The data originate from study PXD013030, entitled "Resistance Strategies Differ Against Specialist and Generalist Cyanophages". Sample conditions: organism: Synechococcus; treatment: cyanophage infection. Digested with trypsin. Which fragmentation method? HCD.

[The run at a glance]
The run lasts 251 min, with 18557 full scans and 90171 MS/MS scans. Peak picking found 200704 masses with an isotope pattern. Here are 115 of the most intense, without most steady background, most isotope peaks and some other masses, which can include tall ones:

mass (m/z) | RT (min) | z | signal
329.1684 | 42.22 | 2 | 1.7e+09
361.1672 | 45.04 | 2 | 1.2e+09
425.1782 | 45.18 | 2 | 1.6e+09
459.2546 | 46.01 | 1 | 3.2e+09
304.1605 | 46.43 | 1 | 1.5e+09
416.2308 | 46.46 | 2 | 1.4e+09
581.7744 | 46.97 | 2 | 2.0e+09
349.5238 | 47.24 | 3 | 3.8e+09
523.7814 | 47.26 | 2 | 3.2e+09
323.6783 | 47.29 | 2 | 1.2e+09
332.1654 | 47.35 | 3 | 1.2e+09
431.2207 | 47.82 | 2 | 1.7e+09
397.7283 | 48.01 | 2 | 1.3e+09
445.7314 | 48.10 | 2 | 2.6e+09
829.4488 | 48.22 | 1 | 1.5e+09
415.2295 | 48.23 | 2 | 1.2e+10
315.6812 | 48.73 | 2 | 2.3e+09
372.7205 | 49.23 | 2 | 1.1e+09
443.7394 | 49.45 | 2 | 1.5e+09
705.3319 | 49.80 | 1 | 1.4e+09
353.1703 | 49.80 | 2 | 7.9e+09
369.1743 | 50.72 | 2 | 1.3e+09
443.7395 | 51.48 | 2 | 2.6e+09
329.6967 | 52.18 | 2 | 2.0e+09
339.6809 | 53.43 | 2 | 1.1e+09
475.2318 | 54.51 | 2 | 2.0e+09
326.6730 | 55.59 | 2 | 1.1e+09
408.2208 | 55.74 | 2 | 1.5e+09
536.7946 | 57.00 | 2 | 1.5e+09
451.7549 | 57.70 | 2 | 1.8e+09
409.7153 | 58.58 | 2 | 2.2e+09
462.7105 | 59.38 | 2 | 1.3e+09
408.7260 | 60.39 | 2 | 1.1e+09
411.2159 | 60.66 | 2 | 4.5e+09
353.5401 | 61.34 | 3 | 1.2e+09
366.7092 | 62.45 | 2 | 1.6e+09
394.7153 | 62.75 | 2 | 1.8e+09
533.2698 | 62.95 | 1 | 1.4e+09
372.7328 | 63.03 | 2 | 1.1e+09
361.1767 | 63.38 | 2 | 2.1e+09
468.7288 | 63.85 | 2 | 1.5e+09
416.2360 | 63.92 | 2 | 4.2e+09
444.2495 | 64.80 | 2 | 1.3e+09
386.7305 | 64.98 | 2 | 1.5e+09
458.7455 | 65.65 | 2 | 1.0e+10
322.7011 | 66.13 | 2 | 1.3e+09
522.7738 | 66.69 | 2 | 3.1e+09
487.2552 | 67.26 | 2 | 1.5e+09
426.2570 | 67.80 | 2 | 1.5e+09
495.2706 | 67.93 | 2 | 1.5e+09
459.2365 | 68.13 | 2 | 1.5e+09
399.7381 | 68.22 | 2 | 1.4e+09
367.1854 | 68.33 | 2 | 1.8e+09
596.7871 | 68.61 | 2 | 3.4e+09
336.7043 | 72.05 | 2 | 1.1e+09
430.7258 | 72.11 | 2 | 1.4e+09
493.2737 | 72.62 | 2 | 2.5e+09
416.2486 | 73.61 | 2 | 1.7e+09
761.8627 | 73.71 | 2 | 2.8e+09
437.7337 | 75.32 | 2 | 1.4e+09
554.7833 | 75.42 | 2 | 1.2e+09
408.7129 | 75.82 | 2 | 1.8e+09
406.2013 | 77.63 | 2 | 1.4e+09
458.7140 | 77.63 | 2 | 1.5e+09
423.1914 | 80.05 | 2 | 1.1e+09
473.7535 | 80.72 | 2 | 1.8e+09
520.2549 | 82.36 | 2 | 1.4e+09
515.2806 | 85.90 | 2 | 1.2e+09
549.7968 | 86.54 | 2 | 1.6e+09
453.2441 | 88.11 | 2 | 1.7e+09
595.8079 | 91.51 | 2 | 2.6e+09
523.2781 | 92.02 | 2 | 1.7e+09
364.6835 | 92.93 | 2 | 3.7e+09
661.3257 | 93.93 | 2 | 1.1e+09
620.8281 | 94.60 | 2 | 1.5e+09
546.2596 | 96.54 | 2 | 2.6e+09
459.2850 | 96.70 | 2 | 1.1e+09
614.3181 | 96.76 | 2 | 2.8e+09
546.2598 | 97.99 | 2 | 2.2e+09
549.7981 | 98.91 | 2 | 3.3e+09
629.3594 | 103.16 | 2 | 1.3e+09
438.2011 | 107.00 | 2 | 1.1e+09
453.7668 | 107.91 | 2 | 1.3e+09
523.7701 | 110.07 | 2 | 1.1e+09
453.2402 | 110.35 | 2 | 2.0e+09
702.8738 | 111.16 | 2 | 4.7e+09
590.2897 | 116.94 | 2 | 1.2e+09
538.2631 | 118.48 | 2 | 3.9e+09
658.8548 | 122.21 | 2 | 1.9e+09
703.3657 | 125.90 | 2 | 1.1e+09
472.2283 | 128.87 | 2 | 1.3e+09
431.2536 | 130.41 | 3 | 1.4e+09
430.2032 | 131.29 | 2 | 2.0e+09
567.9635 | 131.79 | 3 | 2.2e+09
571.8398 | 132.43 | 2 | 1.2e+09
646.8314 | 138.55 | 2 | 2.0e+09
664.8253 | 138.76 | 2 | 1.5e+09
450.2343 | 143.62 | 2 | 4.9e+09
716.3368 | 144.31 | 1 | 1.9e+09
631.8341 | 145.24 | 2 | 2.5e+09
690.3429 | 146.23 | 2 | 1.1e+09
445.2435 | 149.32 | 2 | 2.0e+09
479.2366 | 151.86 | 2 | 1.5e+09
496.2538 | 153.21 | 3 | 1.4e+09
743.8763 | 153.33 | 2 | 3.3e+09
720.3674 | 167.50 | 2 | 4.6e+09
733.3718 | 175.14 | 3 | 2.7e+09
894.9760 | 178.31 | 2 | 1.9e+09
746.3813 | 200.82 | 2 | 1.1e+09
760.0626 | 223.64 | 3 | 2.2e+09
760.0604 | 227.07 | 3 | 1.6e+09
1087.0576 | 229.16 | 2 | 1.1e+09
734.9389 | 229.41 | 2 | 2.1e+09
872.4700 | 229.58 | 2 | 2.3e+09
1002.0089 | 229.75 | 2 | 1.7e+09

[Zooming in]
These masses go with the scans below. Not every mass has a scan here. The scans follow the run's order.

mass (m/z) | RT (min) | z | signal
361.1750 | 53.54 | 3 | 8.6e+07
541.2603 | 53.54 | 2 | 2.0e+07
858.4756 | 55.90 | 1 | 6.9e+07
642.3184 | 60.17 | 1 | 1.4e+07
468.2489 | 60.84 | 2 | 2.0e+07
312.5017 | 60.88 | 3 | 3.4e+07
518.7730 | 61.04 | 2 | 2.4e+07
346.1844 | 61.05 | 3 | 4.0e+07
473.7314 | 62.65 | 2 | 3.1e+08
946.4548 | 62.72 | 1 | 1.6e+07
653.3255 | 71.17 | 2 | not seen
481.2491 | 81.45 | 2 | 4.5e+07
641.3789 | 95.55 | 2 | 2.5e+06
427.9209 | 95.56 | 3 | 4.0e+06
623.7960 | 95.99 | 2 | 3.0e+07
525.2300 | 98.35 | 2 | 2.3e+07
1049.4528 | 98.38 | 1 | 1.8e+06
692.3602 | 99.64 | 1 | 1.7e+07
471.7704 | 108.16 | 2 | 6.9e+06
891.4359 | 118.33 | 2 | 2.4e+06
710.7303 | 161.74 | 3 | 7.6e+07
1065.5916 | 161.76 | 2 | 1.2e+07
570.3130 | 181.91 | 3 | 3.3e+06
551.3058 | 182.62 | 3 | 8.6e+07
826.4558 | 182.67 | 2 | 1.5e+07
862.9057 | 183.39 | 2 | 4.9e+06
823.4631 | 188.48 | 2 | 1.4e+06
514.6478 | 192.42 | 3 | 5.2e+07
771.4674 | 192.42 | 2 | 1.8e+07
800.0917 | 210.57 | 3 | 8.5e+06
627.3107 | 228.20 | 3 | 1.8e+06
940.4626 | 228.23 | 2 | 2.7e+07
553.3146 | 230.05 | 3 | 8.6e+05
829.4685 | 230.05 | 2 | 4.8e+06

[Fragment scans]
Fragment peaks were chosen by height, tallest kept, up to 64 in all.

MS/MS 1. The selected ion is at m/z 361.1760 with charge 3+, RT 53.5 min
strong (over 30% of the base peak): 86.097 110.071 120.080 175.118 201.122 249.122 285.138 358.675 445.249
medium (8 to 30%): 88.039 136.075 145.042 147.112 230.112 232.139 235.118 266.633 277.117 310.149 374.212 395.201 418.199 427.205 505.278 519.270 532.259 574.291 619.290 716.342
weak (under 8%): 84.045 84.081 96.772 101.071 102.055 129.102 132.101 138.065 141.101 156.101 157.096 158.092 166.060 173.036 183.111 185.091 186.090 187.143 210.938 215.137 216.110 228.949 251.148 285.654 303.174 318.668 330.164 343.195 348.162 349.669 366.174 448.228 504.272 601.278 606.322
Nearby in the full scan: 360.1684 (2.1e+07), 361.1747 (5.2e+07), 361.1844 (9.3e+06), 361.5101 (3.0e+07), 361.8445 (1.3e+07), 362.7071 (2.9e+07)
Interpretation: DIHPSHYGR
Probability correct: 99%
Competing matches: none found
Fragment matches:
H immonium	110.07
a2	201.12
y6++	358.68
L/I immonium	86.10
y1	175.12
y7+++	285.14
y3	395.20
y4++	266.63
y5	619.29
y6	716.34
y7-H2O++	418.20
y4	532.26
internal HP	235.12
y5++	310.15
Y immonium	136.08
y2	232.14
y7++	427.21
a1	88.04
b3	366.17
y6-H2O++	349.67
y1-NH3	158.09
b3-H2O	348.16
internal PS	185.09
internal PS-CO	157.10
y5-H2O	601.28
internal IH	251.15

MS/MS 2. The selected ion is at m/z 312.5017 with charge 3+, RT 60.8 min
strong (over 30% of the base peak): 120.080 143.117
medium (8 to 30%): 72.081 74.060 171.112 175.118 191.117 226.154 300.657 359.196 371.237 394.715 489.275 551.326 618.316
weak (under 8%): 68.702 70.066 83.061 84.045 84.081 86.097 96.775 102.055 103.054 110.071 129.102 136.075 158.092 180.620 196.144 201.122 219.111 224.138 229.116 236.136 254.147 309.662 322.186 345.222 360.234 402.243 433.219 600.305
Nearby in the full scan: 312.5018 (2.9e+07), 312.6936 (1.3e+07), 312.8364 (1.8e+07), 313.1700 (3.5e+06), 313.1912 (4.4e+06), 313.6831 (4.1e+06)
Interpretation: FALDEKGR
Probability correct: 95%
Competing matches: none found
Fragment matches:
F immonium	120.08
y4	489.28
y6++	359.20
y7++	394.72
y1	175.12
a2	191.12
L/I immonium	86.10
internal LD-CO	201.12
y3	360.23
y3++	180.62
K-NH3 immonium	84.08
internal LD	229.12
b2	219.11
E-H2O immonium	84.05
E immonium	102.06
y1-NH3	158.09
y4-H2O++	236.14

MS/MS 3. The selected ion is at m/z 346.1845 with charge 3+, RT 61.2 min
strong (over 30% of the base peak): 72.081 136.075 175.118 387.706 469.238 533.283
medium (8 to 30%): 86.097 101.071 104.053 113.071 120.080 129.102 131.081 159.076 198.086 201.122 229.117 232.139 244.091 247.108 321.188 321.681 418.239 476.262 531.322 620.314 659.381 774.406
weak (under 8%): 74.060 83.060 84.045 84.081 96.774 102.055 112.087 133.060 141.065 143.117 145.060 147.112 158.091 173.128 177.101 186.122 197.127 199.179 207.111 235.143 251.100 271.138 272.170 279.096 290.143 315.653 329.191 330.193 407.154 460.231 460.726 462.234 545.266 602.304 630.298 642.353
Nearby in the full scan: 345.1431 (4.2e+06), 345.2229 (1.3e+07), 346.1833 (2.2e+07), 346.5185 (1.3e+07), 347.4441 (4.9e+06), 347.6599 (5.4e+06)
Interpretation: VYDQIKDR
Probability correct: 99%
Competing matches: none found
Fragment matches:
V immonium	72.08
Y immonium	136.08
y7++	469.24
y1	175.12
y6++	387.71
L/I immonium	86.10
y5-NH3++	321.68
y4	531.32
y3	418.24
y5-H2O++	321.19
y6	774.41
y5	659.38
Q immonium	101.07
internal DQ	244.09
y5++	330.19
a2	235.14
Q-NH3 immonium	84.05
y7-NH3++	460.73
internal YDQ	407.15
internal YD-CO	251.10
K-NH3 immonium	84.08
y1-NH3	158.09
y2	290.14
internal YD	279.10
y7-H2O++	460.23
R-NH3 immonium	112.09
y5-NH3	642.35

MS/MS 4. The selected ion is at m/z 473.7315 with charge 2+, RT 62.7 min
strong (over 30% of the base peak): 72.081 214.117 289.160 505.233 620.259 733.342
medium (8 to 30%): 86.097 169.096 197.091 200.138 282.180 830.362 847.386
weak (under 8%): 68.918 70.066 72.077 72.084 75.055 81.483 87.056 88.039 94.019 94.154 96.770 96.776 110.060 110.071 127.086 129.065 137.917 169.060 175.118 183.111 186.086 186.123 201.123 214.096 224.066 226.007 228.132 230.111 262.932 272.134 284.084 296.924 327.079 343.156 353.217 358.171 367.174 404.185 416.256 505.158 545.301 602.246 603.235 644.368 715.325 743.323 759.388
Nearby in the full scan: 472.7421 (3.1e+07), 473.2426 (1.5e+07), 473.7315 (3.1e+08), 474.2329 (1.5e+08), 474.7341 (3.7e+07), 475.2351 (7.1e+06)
Interpretation: VNIDTDNR
Probability correct: 99%
Competing matches: none found
Fragment matches:
V immonium	72.08
b2	214.12
y5	620.26
y6	733.34
y2	289.16
y4	505.23
y7	847.39
b2-NH3	197.09
internal NI-CO	200.14
L/I immonium	86.10
y7-NH3	830.36
a2	186.12
y3	404.19
y1	175.12
y5-H2O	602.25
internal NI	228.13
y2-NH3	272.13
D immonium	88.04
y5-NH3	603.24
y6-H2O	715.33
y6-H2O++	358.17
internal NID	343.16
y6++	367.17
N immonium	87.06

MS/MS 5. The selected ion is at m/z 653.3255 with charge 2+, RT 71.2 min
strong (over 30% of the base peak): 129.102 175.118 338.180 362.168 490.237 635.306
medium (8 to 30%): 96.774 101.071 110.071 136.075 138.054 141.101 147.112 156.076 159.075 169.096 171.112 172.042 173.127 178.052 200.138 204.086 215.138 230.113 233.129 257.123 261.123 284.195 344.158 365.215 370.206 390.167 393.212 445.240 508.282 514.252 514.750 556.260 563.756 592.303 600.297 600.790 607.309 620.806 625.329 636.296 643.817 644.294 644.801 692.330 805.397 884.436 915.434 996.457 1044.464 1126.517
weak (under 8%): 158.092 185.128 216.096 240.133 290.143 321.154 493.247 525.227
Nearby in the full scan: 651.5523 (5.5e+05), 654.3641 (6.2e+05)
Interpretation: no peptide assigned

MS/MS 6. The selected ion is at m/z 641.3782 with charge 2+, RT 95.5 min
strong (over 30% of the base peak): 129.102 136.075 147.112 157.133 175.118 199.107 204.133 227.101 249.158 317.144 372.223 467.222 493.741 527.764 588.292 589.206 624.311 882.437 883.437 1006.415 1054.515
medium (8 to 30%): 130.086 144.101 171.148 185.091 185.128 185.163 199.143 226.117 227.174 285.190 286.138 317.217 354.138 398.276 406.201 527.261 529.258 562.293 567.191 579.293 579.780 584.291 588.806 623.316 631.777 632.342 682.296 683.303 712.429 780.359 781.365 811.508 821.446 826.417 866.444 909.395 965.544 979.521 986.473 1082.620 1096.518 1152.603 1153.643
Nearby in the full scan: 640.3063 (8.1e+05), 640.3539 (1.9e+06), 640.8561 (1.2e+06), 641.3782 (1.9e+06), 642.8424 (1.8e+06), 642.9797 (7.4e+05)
Interpretation: KAGDVVAAGPVLGK
Probability correct: 85%
Competing matches: none found
Fragment matches:
y1-H2O	129.10
y1	147.11
y2	204.13
y3	317.22
y8	712.43
y1-NH3	130.09
y4-H2O	398.28
y13	1153.64
b11	965.54
y9	811.51
y12	1082.62

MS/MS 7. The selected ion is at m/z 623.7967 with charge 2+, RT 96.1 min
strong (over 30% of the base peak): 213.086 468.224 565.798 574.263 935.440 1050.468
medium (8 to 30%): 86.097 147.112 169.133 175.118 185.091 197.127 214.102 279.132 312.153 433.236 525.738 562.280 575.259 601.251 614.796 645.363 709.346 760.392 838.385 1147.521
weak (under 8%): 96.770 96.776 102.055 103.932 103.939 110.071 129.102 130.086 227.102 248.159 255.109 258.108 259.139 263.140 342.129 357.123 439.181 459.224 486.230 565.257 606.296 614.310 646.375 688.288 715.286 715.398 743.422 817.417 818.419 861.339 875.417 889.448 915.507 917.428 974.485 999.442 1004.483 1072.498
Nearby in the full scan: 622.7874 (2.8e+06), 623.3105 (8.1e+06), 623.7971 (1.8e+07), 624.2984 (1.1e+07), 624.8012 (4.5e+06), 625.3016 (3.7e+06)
Interpretation: VPDPEFEGQTK
Probability correct: 99%
Competing matches: none found
Fragment matches:
y8	935.44
y10++	574.26
y8++	468.22
internal PD	213.09
y9	1050.47
b3	312.15
a2	169.13
internal PD-CO	185.09
y6	709.35
b2	197.13
y10	1147.52
y9++	525.74
y4	433.24
y7	838.39
prec-H2O++	614.80
y5	562.28
y1	147.11
y2	248.16
y1-H2O	129.10
internal PE	227.10
internal PEFEGQ	688.29
E immonium	102.06
internal DPE	342.13
b9	999.44
internal PDPE	439.18
y8-H2O++	459.22
y8-H2O	917.43
y1-NH3	130.09
y10-H2O++	565.26
internal PDPEFE	715.29

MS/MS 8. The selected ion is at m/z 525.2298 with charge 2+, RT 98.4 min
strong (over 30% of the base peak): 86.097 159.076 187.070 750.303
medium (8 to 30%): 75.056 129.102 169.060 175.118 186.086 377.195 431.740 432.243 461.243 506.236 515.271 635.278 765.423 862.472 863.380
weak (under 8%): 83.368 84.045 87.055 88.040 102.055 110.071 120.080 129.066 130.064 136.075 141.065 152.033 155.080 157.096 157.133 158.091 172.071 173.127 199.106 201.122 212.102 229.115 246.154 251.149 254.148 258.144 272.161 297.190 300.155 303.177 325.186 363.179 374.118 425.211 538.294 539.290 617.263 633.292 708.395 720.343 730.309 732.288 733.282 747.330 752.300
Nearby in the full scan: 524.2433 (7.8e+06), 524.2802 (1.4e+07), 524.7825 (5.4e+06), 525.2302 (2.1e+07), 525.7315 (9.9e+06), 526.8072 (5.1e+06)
Interpretation: DAIDEEMAR
Probability correct: 99%
Competing matches: none found
Fragment matches:
L/I immonium	86.10
y6	750.30
a2	159.08
b2	187.07
y5	635.28
y1	175.12
y7	863.38
y4	506.24
b2-H2O	169.06
y3	377.20
internal ID	229.12
internal ID-CO	201.12
y2	246.15
b3	300.16
a1	88.04
y6-H2O	732.29
E-H2O immonium	84.05
a3	272.16
y1-NH3	158.09
y6-NH3	733.28
internal DEE	374.12
E immonium	102.06
y5-H2O	617.26

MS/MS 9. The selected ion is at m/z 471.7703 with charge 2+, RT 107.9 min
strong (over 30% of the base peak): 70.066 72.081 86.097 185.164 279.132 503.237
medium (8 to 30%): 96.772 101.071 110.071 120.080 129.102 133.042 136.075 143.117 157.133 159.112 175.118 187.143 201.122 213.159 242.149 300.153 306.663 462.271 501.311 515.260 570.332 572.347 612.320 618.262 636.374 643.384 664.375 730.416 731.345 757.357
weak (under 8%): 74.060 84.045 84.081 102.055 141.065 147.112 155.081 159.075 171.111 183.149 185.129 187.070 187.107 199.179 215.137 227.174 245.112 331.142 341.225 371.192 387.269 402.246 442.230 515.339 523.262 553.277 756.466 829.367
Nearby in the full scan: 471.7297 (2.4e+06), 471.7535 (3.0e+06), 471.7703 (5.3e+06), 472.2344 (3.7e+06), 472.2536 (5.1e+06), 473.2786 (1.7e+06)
Interpretation: GEIAAVNLR
Probability correct: 35%
Competing matches: GEAIAVNLR [25%]
Fragment matches (top candidate):
L/I immonium	86.10
V immonium	72.08
y5	572.35
y1	175.12
y6	643.38
b3	300.15
y4	501.31
internal AAV	242.15
E-H2O immonium	84.05
y3	402.25
y7	756.47
E immonium	102.06
b2	187.07
b5	442.23
a2	159.08
b4	371.19

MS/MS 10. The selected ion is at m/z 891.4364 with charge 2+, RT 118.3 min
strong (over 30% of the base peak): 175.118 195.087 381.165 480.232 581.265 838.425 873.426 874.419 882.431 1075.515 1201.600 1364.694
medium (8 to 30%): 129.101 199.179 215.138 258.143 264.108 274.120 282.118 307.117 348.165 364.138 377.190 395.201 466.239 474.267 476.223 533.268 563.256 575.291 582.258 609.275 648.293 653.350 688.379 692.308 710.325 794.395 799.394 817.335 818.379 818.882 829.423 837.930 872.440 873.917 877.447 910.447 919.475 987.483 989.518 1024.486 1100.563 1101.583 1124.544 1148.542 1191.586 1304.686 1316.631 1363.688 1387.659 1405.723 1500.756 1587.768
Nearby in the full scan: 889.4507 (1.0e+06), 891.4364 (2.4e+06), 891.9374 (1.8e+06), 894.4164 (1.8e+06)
Interpretation: GHSLADPDE(+14.02)LRSAE(+14.02)EK
Probability correct: 15%
Competing matches: GHSLADPDELR(+14.02)SAE(+14.02)EK [15%]
Fragment matches (top candidate):
y10	1201.60
b6	581.27
prec-H2O++	882.43
b2	195.09
y11	1316.63
b3	282.12
y12	1387.66
y14	1587.77
y14++	794.40
b5	466.24
y8	989.52
b15++ 13C	818.88
b15++	818.38
b3-H2O	264.11
y13	1500.76
y2-H2O	258.14
b4-H2O	377.19
b6-H2O	563.26
y1-H2O	129.10
b4	395.20

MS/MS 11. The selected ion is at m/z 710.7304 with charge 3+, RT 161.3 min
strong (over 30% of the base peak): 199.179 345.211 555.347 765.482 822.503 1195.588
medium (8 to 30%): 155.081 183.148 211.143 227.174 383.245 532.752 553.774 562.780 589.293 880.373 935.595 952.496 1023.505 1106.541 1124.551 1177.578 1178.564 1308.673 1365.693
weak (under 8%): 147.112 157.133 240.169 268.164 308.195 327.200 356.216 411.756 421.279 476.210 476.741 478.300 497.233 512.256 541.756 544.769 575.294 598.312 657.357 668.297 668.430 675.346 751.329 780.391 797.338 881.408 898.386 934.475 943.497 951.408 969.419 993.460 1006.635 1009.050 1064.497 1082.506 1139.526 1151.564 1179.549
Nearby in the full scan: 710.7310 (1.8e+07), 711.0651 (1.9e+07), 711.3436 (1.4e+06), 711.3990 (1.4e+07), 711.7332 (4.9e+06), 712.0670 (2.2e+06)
Interpretation: IIETADHTAATAIGPIPLPTK
Probability correct: 99%
Competing matches: none found
Fragment matches:
y5	555.35
y8	822.50
y7	765.48
y3	345.21
a2	199.18
b12	1195.59
b11-H2O++	553.77
b12-H2O	1177.58
y9	935.60
b2	227.17
internal PI-CO	183.15
y19++	952.50
b10	1023.51
b11-H2O	1106.54
b12-H2O++	589.29
internal GP	155.08
internal PI	211.14
b14	1365.69
y7++	383.25
b13	1308.67
b11	1124.55
b11++	562.78
y19-H2O++	943.50
internal IGP	268.16
y6	668.43
b10++	512.26
y3-H2O	327.20
y1	147.11
internal PIPL	421.28
b3	356.22
y20++	1009.05
b9++	476.74
b7	780.39
y8++	411.76
internal PIP	308.20

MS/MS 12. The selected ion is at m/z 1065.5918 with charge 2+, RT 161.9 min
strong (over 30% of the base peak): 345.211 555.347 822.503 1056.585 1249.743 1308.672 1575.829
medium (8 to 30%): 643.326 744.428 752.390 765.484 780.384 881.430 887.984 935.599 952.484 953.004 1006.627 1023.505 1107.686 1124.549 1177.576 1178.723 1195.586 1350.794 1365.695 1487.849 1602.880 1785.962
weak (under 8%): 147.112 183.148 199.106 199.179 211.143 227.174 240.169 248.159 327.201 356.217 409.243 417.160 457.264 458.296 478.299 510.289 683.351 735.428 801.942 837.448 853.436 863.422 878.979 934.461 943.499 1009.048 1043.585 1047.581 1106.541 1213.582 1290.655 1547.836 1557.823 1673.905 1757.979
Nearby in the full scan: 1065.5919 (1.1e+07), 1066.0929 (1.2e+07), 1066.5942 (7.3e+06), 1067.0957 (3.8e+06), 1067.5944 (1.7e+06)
Same neutral mass as scan 11, at another charge. Shared peaks include scan 11's b13, b14, y1, y3, y5, y7, y8 and y20++.
Interpretation: IIETADHTAATAIGPIPLPTK
Probability correct: 99%
Competing matches: none found
Fragment matches:
y3	345.21
y5	555.35
prec-H2O++	1056.59
y8	822.50
b13	1308.67
b16	1575.83
y13	1249.74
y14	1350.79
b8	881.43
b18	1785.96
b7	780.38
b10	1023.51
b12	1195.59
y15	1487.85
b14	1365.70
y18++	887.98
y10	1006.63
y15++	744.43
b11	1124.55
y16	1602.88
a7	752.39
y7	765.48
b6	643.33
b12-H2O	1177.58
b2	227.17
a2	199.18
b9-H2O	934.46
internal PI-CO	183.15
y3-H2O	327.20
b11-H2O	1106.54
y19-H2O++	943.50
y1	147.11
a16	1547.84
b3	356.22
y17	1673.91
b5-H2O	510.29
b16-H2O	1557.82
y15-H2O++	735.43
y2	248.16
b8-H2O	863.42
y16++	801.94
b4	457.26
y4	458.30
internal PT	199.11
y20++	1009.05
b13-H2O	1290.66
internal ETAD	417.16
internal PI	211.14
b14++	683.35
a8	853.44
a18	1757.98
y18-H2O++	878.98
internal PLPT	409.24

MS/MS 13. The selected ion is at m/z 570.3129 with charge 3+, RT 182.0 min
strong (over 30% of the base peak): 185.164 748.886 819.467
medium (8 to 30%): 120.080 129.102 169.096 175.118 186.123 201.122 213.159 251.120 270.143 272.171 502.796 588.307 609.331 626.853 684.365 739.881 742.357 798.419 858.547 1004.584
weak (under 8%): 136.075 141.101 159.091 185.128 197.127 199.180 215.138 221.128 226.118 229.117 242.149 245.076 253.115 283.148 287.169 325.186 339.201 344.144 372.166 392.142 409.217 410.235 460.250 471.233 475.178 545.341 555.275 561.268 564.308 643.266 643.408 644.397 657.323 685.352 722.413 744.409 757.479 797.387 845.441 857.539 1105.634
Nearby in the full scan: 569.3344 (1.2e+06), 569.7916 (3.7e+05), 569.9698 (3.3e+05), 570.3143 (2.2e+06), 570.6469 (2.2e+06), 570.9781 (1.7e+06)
Interpretation: IVEDFTK(+57.02)PLSLSFR
Probability correct: 90%
Competing matches: none found
Fragment matches:
y7	819.47
a2	185.16
y12++	748.89
b2	213.16
y13++	798.42
F immonium	120.08
y12-H2O++	739.88
y11++	684.37
y10++	626.85
y1	175.12
y8++	502.80
y8	1004.58
internal LS	201.12
y5	609.33
internal ED	245.08
y3	409.22
y9	1105.63
internal VE	229.12
internal TK(+57.02)	287.17
internal EDF	392.14
y7++	410.24
internal VED	344.14
prec-H2O+++	564.31
y6	722.41

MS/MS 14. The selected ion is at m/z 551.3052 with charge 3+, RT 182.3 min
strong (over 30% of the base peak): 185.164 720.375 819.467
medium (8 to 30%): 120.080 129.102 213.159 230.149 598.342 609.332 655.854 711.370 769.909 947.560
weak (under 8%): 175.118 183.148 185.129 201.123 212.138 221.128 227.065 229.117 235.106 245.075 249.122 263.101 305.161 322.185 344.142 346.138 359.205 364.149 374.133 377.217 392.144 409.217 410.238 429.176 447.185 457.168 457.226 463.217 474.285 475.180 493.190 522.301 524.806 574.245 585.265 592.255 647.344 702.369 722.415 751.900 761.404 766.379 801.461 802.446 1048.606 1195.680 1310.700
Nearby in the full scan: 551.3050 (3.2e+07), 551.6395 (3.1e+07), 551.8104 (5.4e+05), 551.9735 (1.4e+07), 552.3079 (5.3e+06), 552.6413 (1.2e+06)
Compared with scan 13, the neutral mass is about 57.02 Da lighter. Recurring here: scan 13's b2, y1, y3, y5, y6, y7 and y7++. Moved by the same mass, divided by the ion's charge: scan 13's y8 to 947.56, y8++ to 474.29, y9 to 1048.61, y10++ to 598.34, y11++ to 655.85.
Interpretation: IVEDFTKPLSLSFR
Probability correct: 99%
Competing matches: none found
Fragment matches:
y7	819.47
a2	185.16
y12++	720.38
y13++	769.91
b2	213.16
internal TK	230.15
y11++	655.85
y12-H2O++	711.37
y8	947.56
y5	609.33
y10++	598.34
F immonium	120.08
internal ED	245.08
y9	1048.61
internal EDF	392.14
y8++	474.29
internal EDFT	493.19
y6	722.42
y3	409.22
internal VED	344.14
y1	175.12
internal LS	201.12
y7++	410.24
y4	522.30
internal VE	229.12
internal EDF-H2O	374.13
internal DFT	364.15
internal TK-H2O	212.14
y9++	524.81
internal DFT-H2O	346.14
internal FT	249.12
y7-H2O	801.46
internal FT-CO	221.13
internal ED-H2O	227.07
internal DF	263.10
internal SF	235.11
internal FTK	377.22
y11-NH3++	647.34
y7-NH3	802.45
y11	1310.70
y2	322.19
internal FTK-H2O	359.21
y10	1195.68
y2-NH3	305.16
b4	457.23

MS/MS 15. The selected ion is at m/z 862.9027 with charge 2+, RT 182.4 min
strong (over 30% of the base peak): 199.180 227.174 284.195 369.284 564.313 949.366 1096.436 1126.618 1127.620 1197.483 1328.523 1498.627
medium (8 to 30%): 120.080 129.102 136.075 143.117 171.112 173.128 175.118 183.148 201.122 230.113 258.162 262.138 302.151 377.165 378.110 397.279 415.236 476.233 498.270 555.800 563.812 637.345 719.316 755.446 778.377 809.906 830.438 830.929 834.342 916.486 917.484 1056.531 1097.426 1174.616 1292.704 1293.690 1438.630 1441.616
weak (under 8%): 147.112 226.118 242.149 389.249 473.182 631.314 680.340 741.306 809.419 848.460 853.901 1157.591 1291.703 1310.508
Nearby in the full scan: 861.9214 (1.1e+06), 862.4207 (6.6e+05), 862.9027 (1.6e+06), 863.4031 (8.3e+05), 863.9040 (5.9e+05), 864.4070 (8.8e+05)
Interpretation: IIGIMTFDDGGEVDDK
Probability correct: 99%
Competing matches: none found
Fragment matches:
b3	284.20
y12	1328.52
a2	199.18
y11	1197.48
y14	1498.63
b2	227.17
y10	1096.44
a4	369.28
y9	949.37
y7	719.32
y8	834.34
b4	397.28
internal IG-CO	143.12
F immonium	120.08
internal IGIM	415.24
y3	377.17
y1-H2O	129.10
y2	262.14
y4	476.23
internal GIM	302.15
internal IG	171.11
y13	1441.62
y1	147.11
prec-H2O++	853.90
y12-H2O	1310.51
y14-NH3++	741.31

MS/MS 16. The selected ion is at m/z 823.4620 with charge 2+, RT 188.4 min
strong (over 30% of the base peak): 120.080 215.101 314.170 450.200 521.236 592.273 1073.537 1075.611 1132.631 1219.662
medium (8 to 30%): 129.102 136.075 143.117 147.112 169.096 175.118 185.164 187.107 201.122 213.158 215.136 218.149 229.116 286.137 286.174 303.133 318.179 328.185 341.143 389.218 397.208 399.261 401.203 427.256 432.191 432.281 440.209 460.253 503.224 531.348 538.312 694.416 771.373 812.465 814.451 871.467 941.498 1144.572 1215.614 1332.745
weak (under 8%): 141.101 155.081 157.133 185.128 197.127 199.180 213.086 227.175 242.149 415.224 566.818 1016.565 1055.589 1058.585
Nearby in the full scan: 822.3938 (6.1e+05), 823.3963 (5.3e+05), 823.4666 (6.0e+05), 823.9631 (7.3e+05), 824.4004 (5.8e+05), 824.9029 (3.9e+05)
Interpretation: VDVISGPGNLYVTLAK
Probability correct: 50%
Competing matches: VDVISGPGNIYVTLAK [50%]
Fragment matches (top candidate):
b3	314.17
y12	1219.66
y11	1132.63
y10	1075.61
b2	215.10
y2-NH3	201.12
Y immonium	136.08
y1-H2O	129.10
internal VI-CO	185.16
y4	432.28
y13	1332.75
y1	147.11
a3	286.17
y2	218.15
y10++	538.31
a2	187.11
y6	694.42
internal VI	213.16
internal TL	215.14
internal DVI	328.19
a4	399.26
prec-H2O++	814.45
b4	427.26
y5	531.35
y11++	566.82
internal LA-CO	157.13
y10-NH3	1058.59
internal TL-H2O	197.13
internal LA	185.13
internal GP	155.08

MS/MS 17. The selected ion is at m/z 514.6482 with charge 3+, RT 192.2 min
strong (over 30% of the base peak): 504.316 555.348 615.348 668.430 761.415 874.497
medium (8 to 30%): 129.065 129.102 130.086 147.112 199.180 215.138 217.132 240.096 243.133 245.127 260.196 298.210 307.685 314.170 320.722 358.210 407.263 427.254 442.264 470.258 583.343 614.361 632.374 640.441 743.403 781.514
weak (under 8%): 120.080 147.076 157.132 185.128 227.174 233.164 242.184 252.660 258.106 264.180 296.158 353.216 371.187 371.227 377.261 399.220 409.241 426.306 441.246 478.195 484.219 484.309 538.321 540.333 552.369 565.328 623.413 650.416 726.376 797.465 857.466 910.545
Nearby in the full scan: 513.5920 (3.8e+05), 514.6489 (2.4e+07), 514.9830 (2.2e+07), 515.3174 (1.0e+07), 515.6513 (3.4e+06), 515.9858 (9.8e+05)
Interpretation: LKELALLEQPFIK
Probability correct: 99%
Competing matches: none found
Fragment matches:
y4	504.32
b6	668.43
y6	761.42
b5	555.35
y7	874.50
y5-NH3	615.35
y1-H2O	129.10
y5	632.37
internal PF	245.13
y6-H2O	743.40
y1	147.11
b7	781.51
y2	260.20
internal ELA	314.17
internal LAL	298.21
internal ELAL	427.25
internal EL	243.13
internal EQ-H2O	240.10
internal LL-CO	199.18
y1-NH3	130.09
internal PFI	358.21
internal EL-CO	215.14
internal PF-CO	217.13
y3	407.26
internal KELA	442.26
internal EQ	258.11
b2	242.18
F immonium	120.08
b6-H2O	650.42
y4++	252.66
b4	484.31
internal LA	185.13
b3	371.23
internal LL	227.17
internal LA-CO	157.13
internal ELA-H2O	296.16
b5-NH3	538.32
b3-H2O	353.22
y7-NH3	857.47

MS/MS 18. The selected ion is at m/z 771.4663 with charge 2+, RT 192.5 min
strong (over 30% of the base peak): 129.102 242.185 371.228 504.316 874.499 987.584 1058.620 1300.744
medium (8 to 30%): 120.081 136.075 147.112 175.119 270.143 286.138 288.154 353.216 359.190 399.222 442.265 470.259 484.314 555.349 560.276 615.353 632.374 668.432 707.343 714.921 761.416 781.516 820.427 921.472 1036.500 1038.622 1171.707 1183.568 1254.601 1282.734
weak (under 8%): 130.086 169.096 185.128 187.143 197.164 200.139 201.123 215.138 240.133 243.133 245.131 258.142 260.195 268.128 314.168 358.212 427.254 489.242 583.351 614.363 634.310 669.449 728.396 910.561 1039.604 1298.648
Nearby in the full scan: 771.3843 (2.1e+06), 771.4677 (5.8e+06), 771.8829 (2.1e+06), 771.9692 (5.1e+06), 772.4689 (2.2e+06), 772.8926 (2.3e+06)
The same neutral mass as scan 17, at another charge and at about the same time. Shared peaks include that scan's b6, b7, y1, y2, y4, y5, y6 and y7.
Interpretation: LKELALLEQPFIK
Probability correct: 99%
Competing matches: none found
Fragment matches:
y1-H2O	129.10
y11	1300.74
y4	504.32
y9	1058.62
y8	987.58
y7	874.50
b2	242.19
b3	371.23
y6	761.42
y10	1171.71
b5	555.35
y12++	714.92
b6	668.43
F immonium	120.08
y1	147.11
b7	781.52
b4	484.31
internal KELA	442.27
b9	1038.62
y5	632.37
y5-NH3	615.35
b11	1282.73
b3-H2O	353.22
y2	260.20
internal ELA	314.17
internal ELAL	427.25
internal KE	258.14
y1-NH3	130.09
internal LA	185.13
internal KE-H2O	240.13
b8	910.56
internal EL-CO	215.14
internal PFI	358.21
internal EL	243.13

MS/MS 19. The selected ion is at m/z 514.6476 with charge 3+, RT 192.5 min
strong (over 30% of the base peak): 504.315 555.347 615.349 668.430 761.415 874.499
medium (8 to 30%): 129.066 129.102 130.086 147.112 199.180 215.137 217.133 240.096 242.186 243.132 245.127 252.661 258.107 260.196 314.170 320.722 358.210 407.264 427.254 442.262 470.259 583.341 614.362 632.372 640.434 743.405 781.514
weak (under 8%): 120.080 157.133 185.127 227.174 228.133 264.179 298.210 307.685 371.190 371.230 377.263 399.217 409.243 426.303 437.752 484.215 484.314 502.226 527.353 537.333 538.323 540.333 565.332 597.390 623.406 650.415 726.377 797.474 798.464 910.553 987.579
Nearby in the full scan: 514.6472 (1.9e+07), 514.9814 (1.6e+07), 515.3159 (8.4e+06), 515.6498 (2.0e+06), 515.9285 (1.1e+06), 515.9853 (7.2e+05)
The same precursor as scan 17 and at about the same time. The peaks in common include that scan's y1, y2, y3, y4, y4++, y5, y6 and y7.
Interpretation: LKELALLEQPFIK
Probability correct: 99%
Competing matches: none found
Fragment matches:
y4	504.32
b6	668.43
y6	761.42
b5	555.35
y5-NH3	615.35
y7	874.50
internal PF	245.13
y1-H2O	129.10
y5	632.37
y1	147.11
b7	781.51
y6-H2O	743.41
y2	260.20
internal EL	243.13
internal ELA	314.17
internal KELA	442.26
internal PFI	358.21
internal ELAL	427.25
internal EL-CO	215.14
internal EQ-H2O	240.10
internal PF-CO	217.13
b2	242.19
y1-NH3	130.09
y4++	252.66
a6	640.43
y3	407.26
internal EQ	258.11
internal LL-CO	199.18
y7++	437.75
internal LAL	298.21
b4	484.31
F immonium	120.08
b8	910.55
b3	371.23
internal LA	185.13
b6-H2O	650.42
internal LA-CO	157.13
internal LL	227.17
a5	527.35
b5-H2O	537.33
y8	987.58
internal LEQ	371.19
b5-NH3	538.32
internal EQPF	502.23

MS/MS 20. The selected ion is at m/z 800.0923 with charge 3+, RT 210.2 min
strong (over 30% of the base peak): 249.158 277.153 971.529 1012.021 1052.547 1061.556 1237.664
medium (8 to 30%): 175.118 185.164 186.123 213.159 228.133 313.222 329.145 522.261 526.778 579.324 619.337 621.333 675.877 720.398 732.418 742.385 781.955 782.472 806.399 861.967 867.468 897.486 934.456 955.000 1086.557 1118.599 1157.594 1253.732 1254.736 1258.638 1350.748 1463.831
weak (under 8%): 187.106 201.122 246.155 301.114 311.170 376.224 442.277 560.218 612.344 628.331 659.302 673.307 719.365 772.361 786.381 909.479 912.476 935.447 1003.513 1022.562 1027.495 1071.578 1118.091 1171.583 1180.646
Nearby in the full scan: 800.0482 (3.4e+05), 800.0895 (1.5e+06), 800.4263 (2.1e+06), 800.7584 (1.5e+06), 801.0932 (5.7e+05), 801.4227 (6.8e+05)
Interpretation: YLVNDAC(+57.02)VLLGKPNVYGSIFR
Probability correct: 99%
Competing matches: none found
Fragment matches:
a2	249.16
b2	277.15
y9	1052.55
y19++	1061.56
y18++	1012.02
y11	1237.66
y16++	897.49
y17++	955.00
y15++	861.97
y13++	732.42
internal GK	186.12
y12	1350.75
y11++	619.34
y1	175.12
y6	742.39
y12++	675.88
internal LV-CO	185.16
y14++	781.96
y13	1463.83
y9++	526.78
y20++ 13C	1118.60
internal LV	213.16
y5	579.32
internal VND	329.15
y10	1180.65
internal PNV	311.17
b3	376.22
b6-NH3	659.30
internal SI	201.12
internal NDA	301.11
y20++	1118.09
y18-NH3++	1003.51

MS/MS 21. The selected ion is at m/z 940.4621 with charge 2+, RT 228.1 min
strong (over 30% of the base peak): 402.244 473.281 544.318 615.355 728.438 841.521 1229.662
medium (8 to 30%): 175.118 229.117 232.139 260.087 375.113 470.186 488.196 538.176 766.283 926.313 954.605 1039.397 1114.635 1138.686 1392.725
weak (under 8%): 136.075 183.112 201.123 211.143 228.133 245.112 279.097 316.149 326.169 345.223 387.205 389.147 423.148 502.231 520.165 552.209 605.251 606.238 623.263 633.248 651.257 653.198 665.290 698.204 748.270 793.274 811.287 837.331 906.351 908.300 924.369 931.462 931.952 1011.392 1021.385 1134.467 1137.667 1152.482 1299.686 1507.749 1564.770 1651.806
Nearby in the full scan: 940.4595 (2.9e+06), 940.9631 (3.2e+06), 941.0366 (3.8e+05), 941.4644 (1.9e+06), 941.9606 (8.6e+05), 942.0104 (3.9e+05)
Interpretation: LDSGDYDC(+57.02)LILAAAGLGR
Probability correct: 99%
Competing matches: none found
Fragment matches:
y8	728.44
y7	615.36
y6	544.32
y9	841.52
y5	473.28
y12	1229.66
y4	402.24
y11	1114.64
y10	954.61
y2	232.14
y13	1392.73
b2	229.12
b9	1039.40
b5	488.20
internal DSG	260.09
b5-H2O	470.19
b8	926.31
y1	175.12
internal DSGD	375.11
b7	766.28
b10	1152.48
a2	201.12
b9-H2O	1021.39
Y immonium	136.08
b8-H2O	908.30
y14	1507.75
b6	651.26
y3	345.22
a6	623.26
b7-H2O	748.27
b6-H2O	633.25
y15	1564.77
b10-H2O	1134.47
internal DC(+57.02)LI	502.23
b3	316.15
internal DC(+57.02)L	389.15
internal C(+57.02)LI	387.21
y16	1651.81
prec-H2O++	931.46
internal GLG	228.13
internal SGDY	423.15
prec-NH3++	931.95
internal DY	279.10
internal YDC(+57.02)L	552.21

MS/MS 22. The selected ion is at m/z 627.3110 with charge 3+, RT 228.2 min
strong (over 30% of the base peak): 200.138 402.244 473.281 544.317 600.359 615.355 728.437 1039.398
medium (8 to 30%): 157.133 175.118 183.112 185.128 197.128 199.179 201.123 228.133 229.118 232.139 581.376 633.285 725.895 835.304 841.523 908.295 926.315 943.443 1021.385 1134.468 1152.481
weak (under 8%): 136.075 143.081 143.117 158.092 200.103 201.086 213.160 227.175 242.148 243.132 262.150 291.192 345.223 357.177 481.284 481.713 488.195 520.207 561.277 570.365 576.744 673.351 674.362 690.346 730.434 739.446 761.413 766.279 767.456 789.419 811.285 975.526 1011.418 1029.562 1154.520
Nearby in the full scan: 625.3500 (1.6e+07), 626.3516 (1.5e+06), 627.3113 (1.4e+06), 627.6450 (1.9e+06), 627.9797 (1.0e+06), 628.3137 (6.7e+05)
The same neutral mass as scan 21, at another charge and at about the same time. Shared peaks include scan 21's y2, y3, y4, y5, y6, y7, y8 and y9.
Interpretation: LDSGDYDC(+57.02)LILAAAGLGR
Probability correct: 99%
Competing matches: none found
Fragment matches:
y8	728.44
y7	615.36
y6	544.32
y4	402.24
y5	473.28
b9	1039.40
b10	1152.48
b8	926.32
y9	841.52
y1	175.12
internal LA	185.13
b9-H2O	1021.39
b2	229.12
a2	201.12
internal GLG	228.13
internal LA-CO	157.13
internal LI-CO	199.18
y2	232.14
b10-H2O	1134.47
y3	345.22
b5	488.20
internal AGL	242.15
internal AA	143.08
b7	766.28
y1-NH3	158.09
Y immonium	136.08
internal LI	227.18
internal AAG	200.10

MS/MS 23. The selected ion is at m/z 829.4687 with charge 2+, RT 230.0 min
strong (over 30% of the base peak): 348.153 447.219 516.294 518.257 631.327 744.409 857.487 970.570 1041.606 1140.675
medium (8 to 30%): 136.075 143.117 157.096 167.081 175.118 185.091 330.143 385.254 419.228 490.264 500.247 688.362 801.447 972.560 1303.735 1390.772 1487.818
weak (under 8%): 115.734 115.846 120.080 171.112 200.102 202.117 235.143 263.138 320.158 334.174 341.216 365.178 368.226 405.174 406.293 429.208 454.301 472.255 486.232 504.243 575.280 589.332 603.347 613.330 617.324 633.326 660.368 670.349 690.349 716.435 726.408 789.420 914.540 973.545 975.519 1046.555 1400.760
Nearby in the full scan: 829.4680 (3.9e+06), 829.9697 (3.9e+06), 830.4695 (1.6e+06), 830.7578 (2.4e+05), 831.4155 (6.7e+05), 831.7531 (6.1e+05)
Interpretation: GIPSYVAILLDMPLR
Probability correct: 99%
Competing matches: none found
Fragment matches:
y9	1041.61
y6	744.41
y7	857.49
y8	970.57
y4	516.29
b5	518.26
y10	1140.68
internal PSY	348.15
internal PSYV	447.22
internal PSY-H2O	330.14
internal PS	185.09
y3	385.25
a2	143.12
y11	1303.74
b5-H2O	500.25
y13	1487.82
y12	1390.77
a5	490.26
Y immonium	136.08
b7	688.36
internal PS-CO	157.10
y1	175.12
b8	801.45
internal PS-H2O	167.08
b6	617.32
a6	589.33
internal YV	263.14
b2	171.11
internal YVA	334.17
internal YV-CO	235.14
a7	660.37
b7-H2O	670.35
y3-NH3	368.23

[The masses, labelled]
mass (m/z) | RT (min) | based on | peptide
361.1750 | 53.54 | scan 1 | DIHPSHYGR
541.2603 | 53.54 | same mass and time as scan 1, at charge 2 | DIHPSHYGR
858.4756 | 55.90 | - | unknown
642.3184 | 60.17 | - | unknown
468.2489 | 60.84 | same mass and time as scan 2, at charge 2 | FALDEKGR
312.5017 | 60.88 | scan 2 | FALDEKGR
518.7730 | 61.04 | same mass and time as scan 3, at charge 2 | VYDQIKDR
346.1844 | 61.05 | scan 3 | VYDQIKDR
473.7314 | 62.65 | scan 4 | VNIDTDNR
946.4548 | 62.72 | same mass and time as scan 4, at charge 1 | VNIDTDNR
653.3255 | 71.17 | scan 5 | unknown
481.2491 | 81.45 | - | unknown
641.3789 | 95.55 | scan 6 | KAGDVVAAGPVLGK
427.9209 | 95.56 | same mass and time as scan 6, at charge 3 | KAGDVVAAGPVLGK
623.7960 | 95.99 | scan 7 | VPDPEFEGQTK
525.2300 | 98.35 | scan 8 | DAIDEEMAR
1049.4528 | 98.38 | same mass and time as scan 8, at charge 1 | DAIDEEMAR
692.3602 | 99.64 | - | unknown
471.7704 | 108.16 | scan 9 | GEIAAVNLR (only a guess)
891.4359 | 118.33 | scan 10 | GHSLADPDE(+14.02)LRSAE(+14.02)EK (only a guess)
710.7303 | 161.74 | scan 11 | IIETADHTAATAIGPIPLPTK
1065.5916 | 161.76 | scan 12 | IIETADHTAATAIGPIPLPTK
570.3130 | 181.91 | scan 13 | IVEDFTK(+57.02)PLSLSFR
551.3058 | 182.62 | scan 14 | IVEDFTKPLSLSFR
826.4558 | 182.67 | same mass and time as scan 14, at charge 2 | IVEDFTKPLSLSFR
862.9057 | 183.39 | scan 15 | IIGIMTFDDGGEVDDK
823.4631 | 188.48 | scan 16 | VDVISGPGNLYVTLAK (I or L uncertain)
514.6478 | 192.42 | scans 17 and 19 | LKELALLEQPFIK
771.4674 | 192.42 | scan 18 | LKELALLEQPFIK
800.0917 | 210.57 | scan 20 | YLVNDAC(+57.02)VLLGKPNVYGSIFR
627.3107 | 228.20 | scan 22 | LDSGDYDC(+57.02)LILAAAGLGR
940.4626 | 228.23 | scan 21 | LDSGDYDC(+57.02)LILAAAGLGR
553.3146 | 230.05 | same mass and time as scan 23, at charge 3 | GIPSYVAILLDMPLR
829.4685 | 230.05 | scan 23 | GIPSYVAILLDMPLR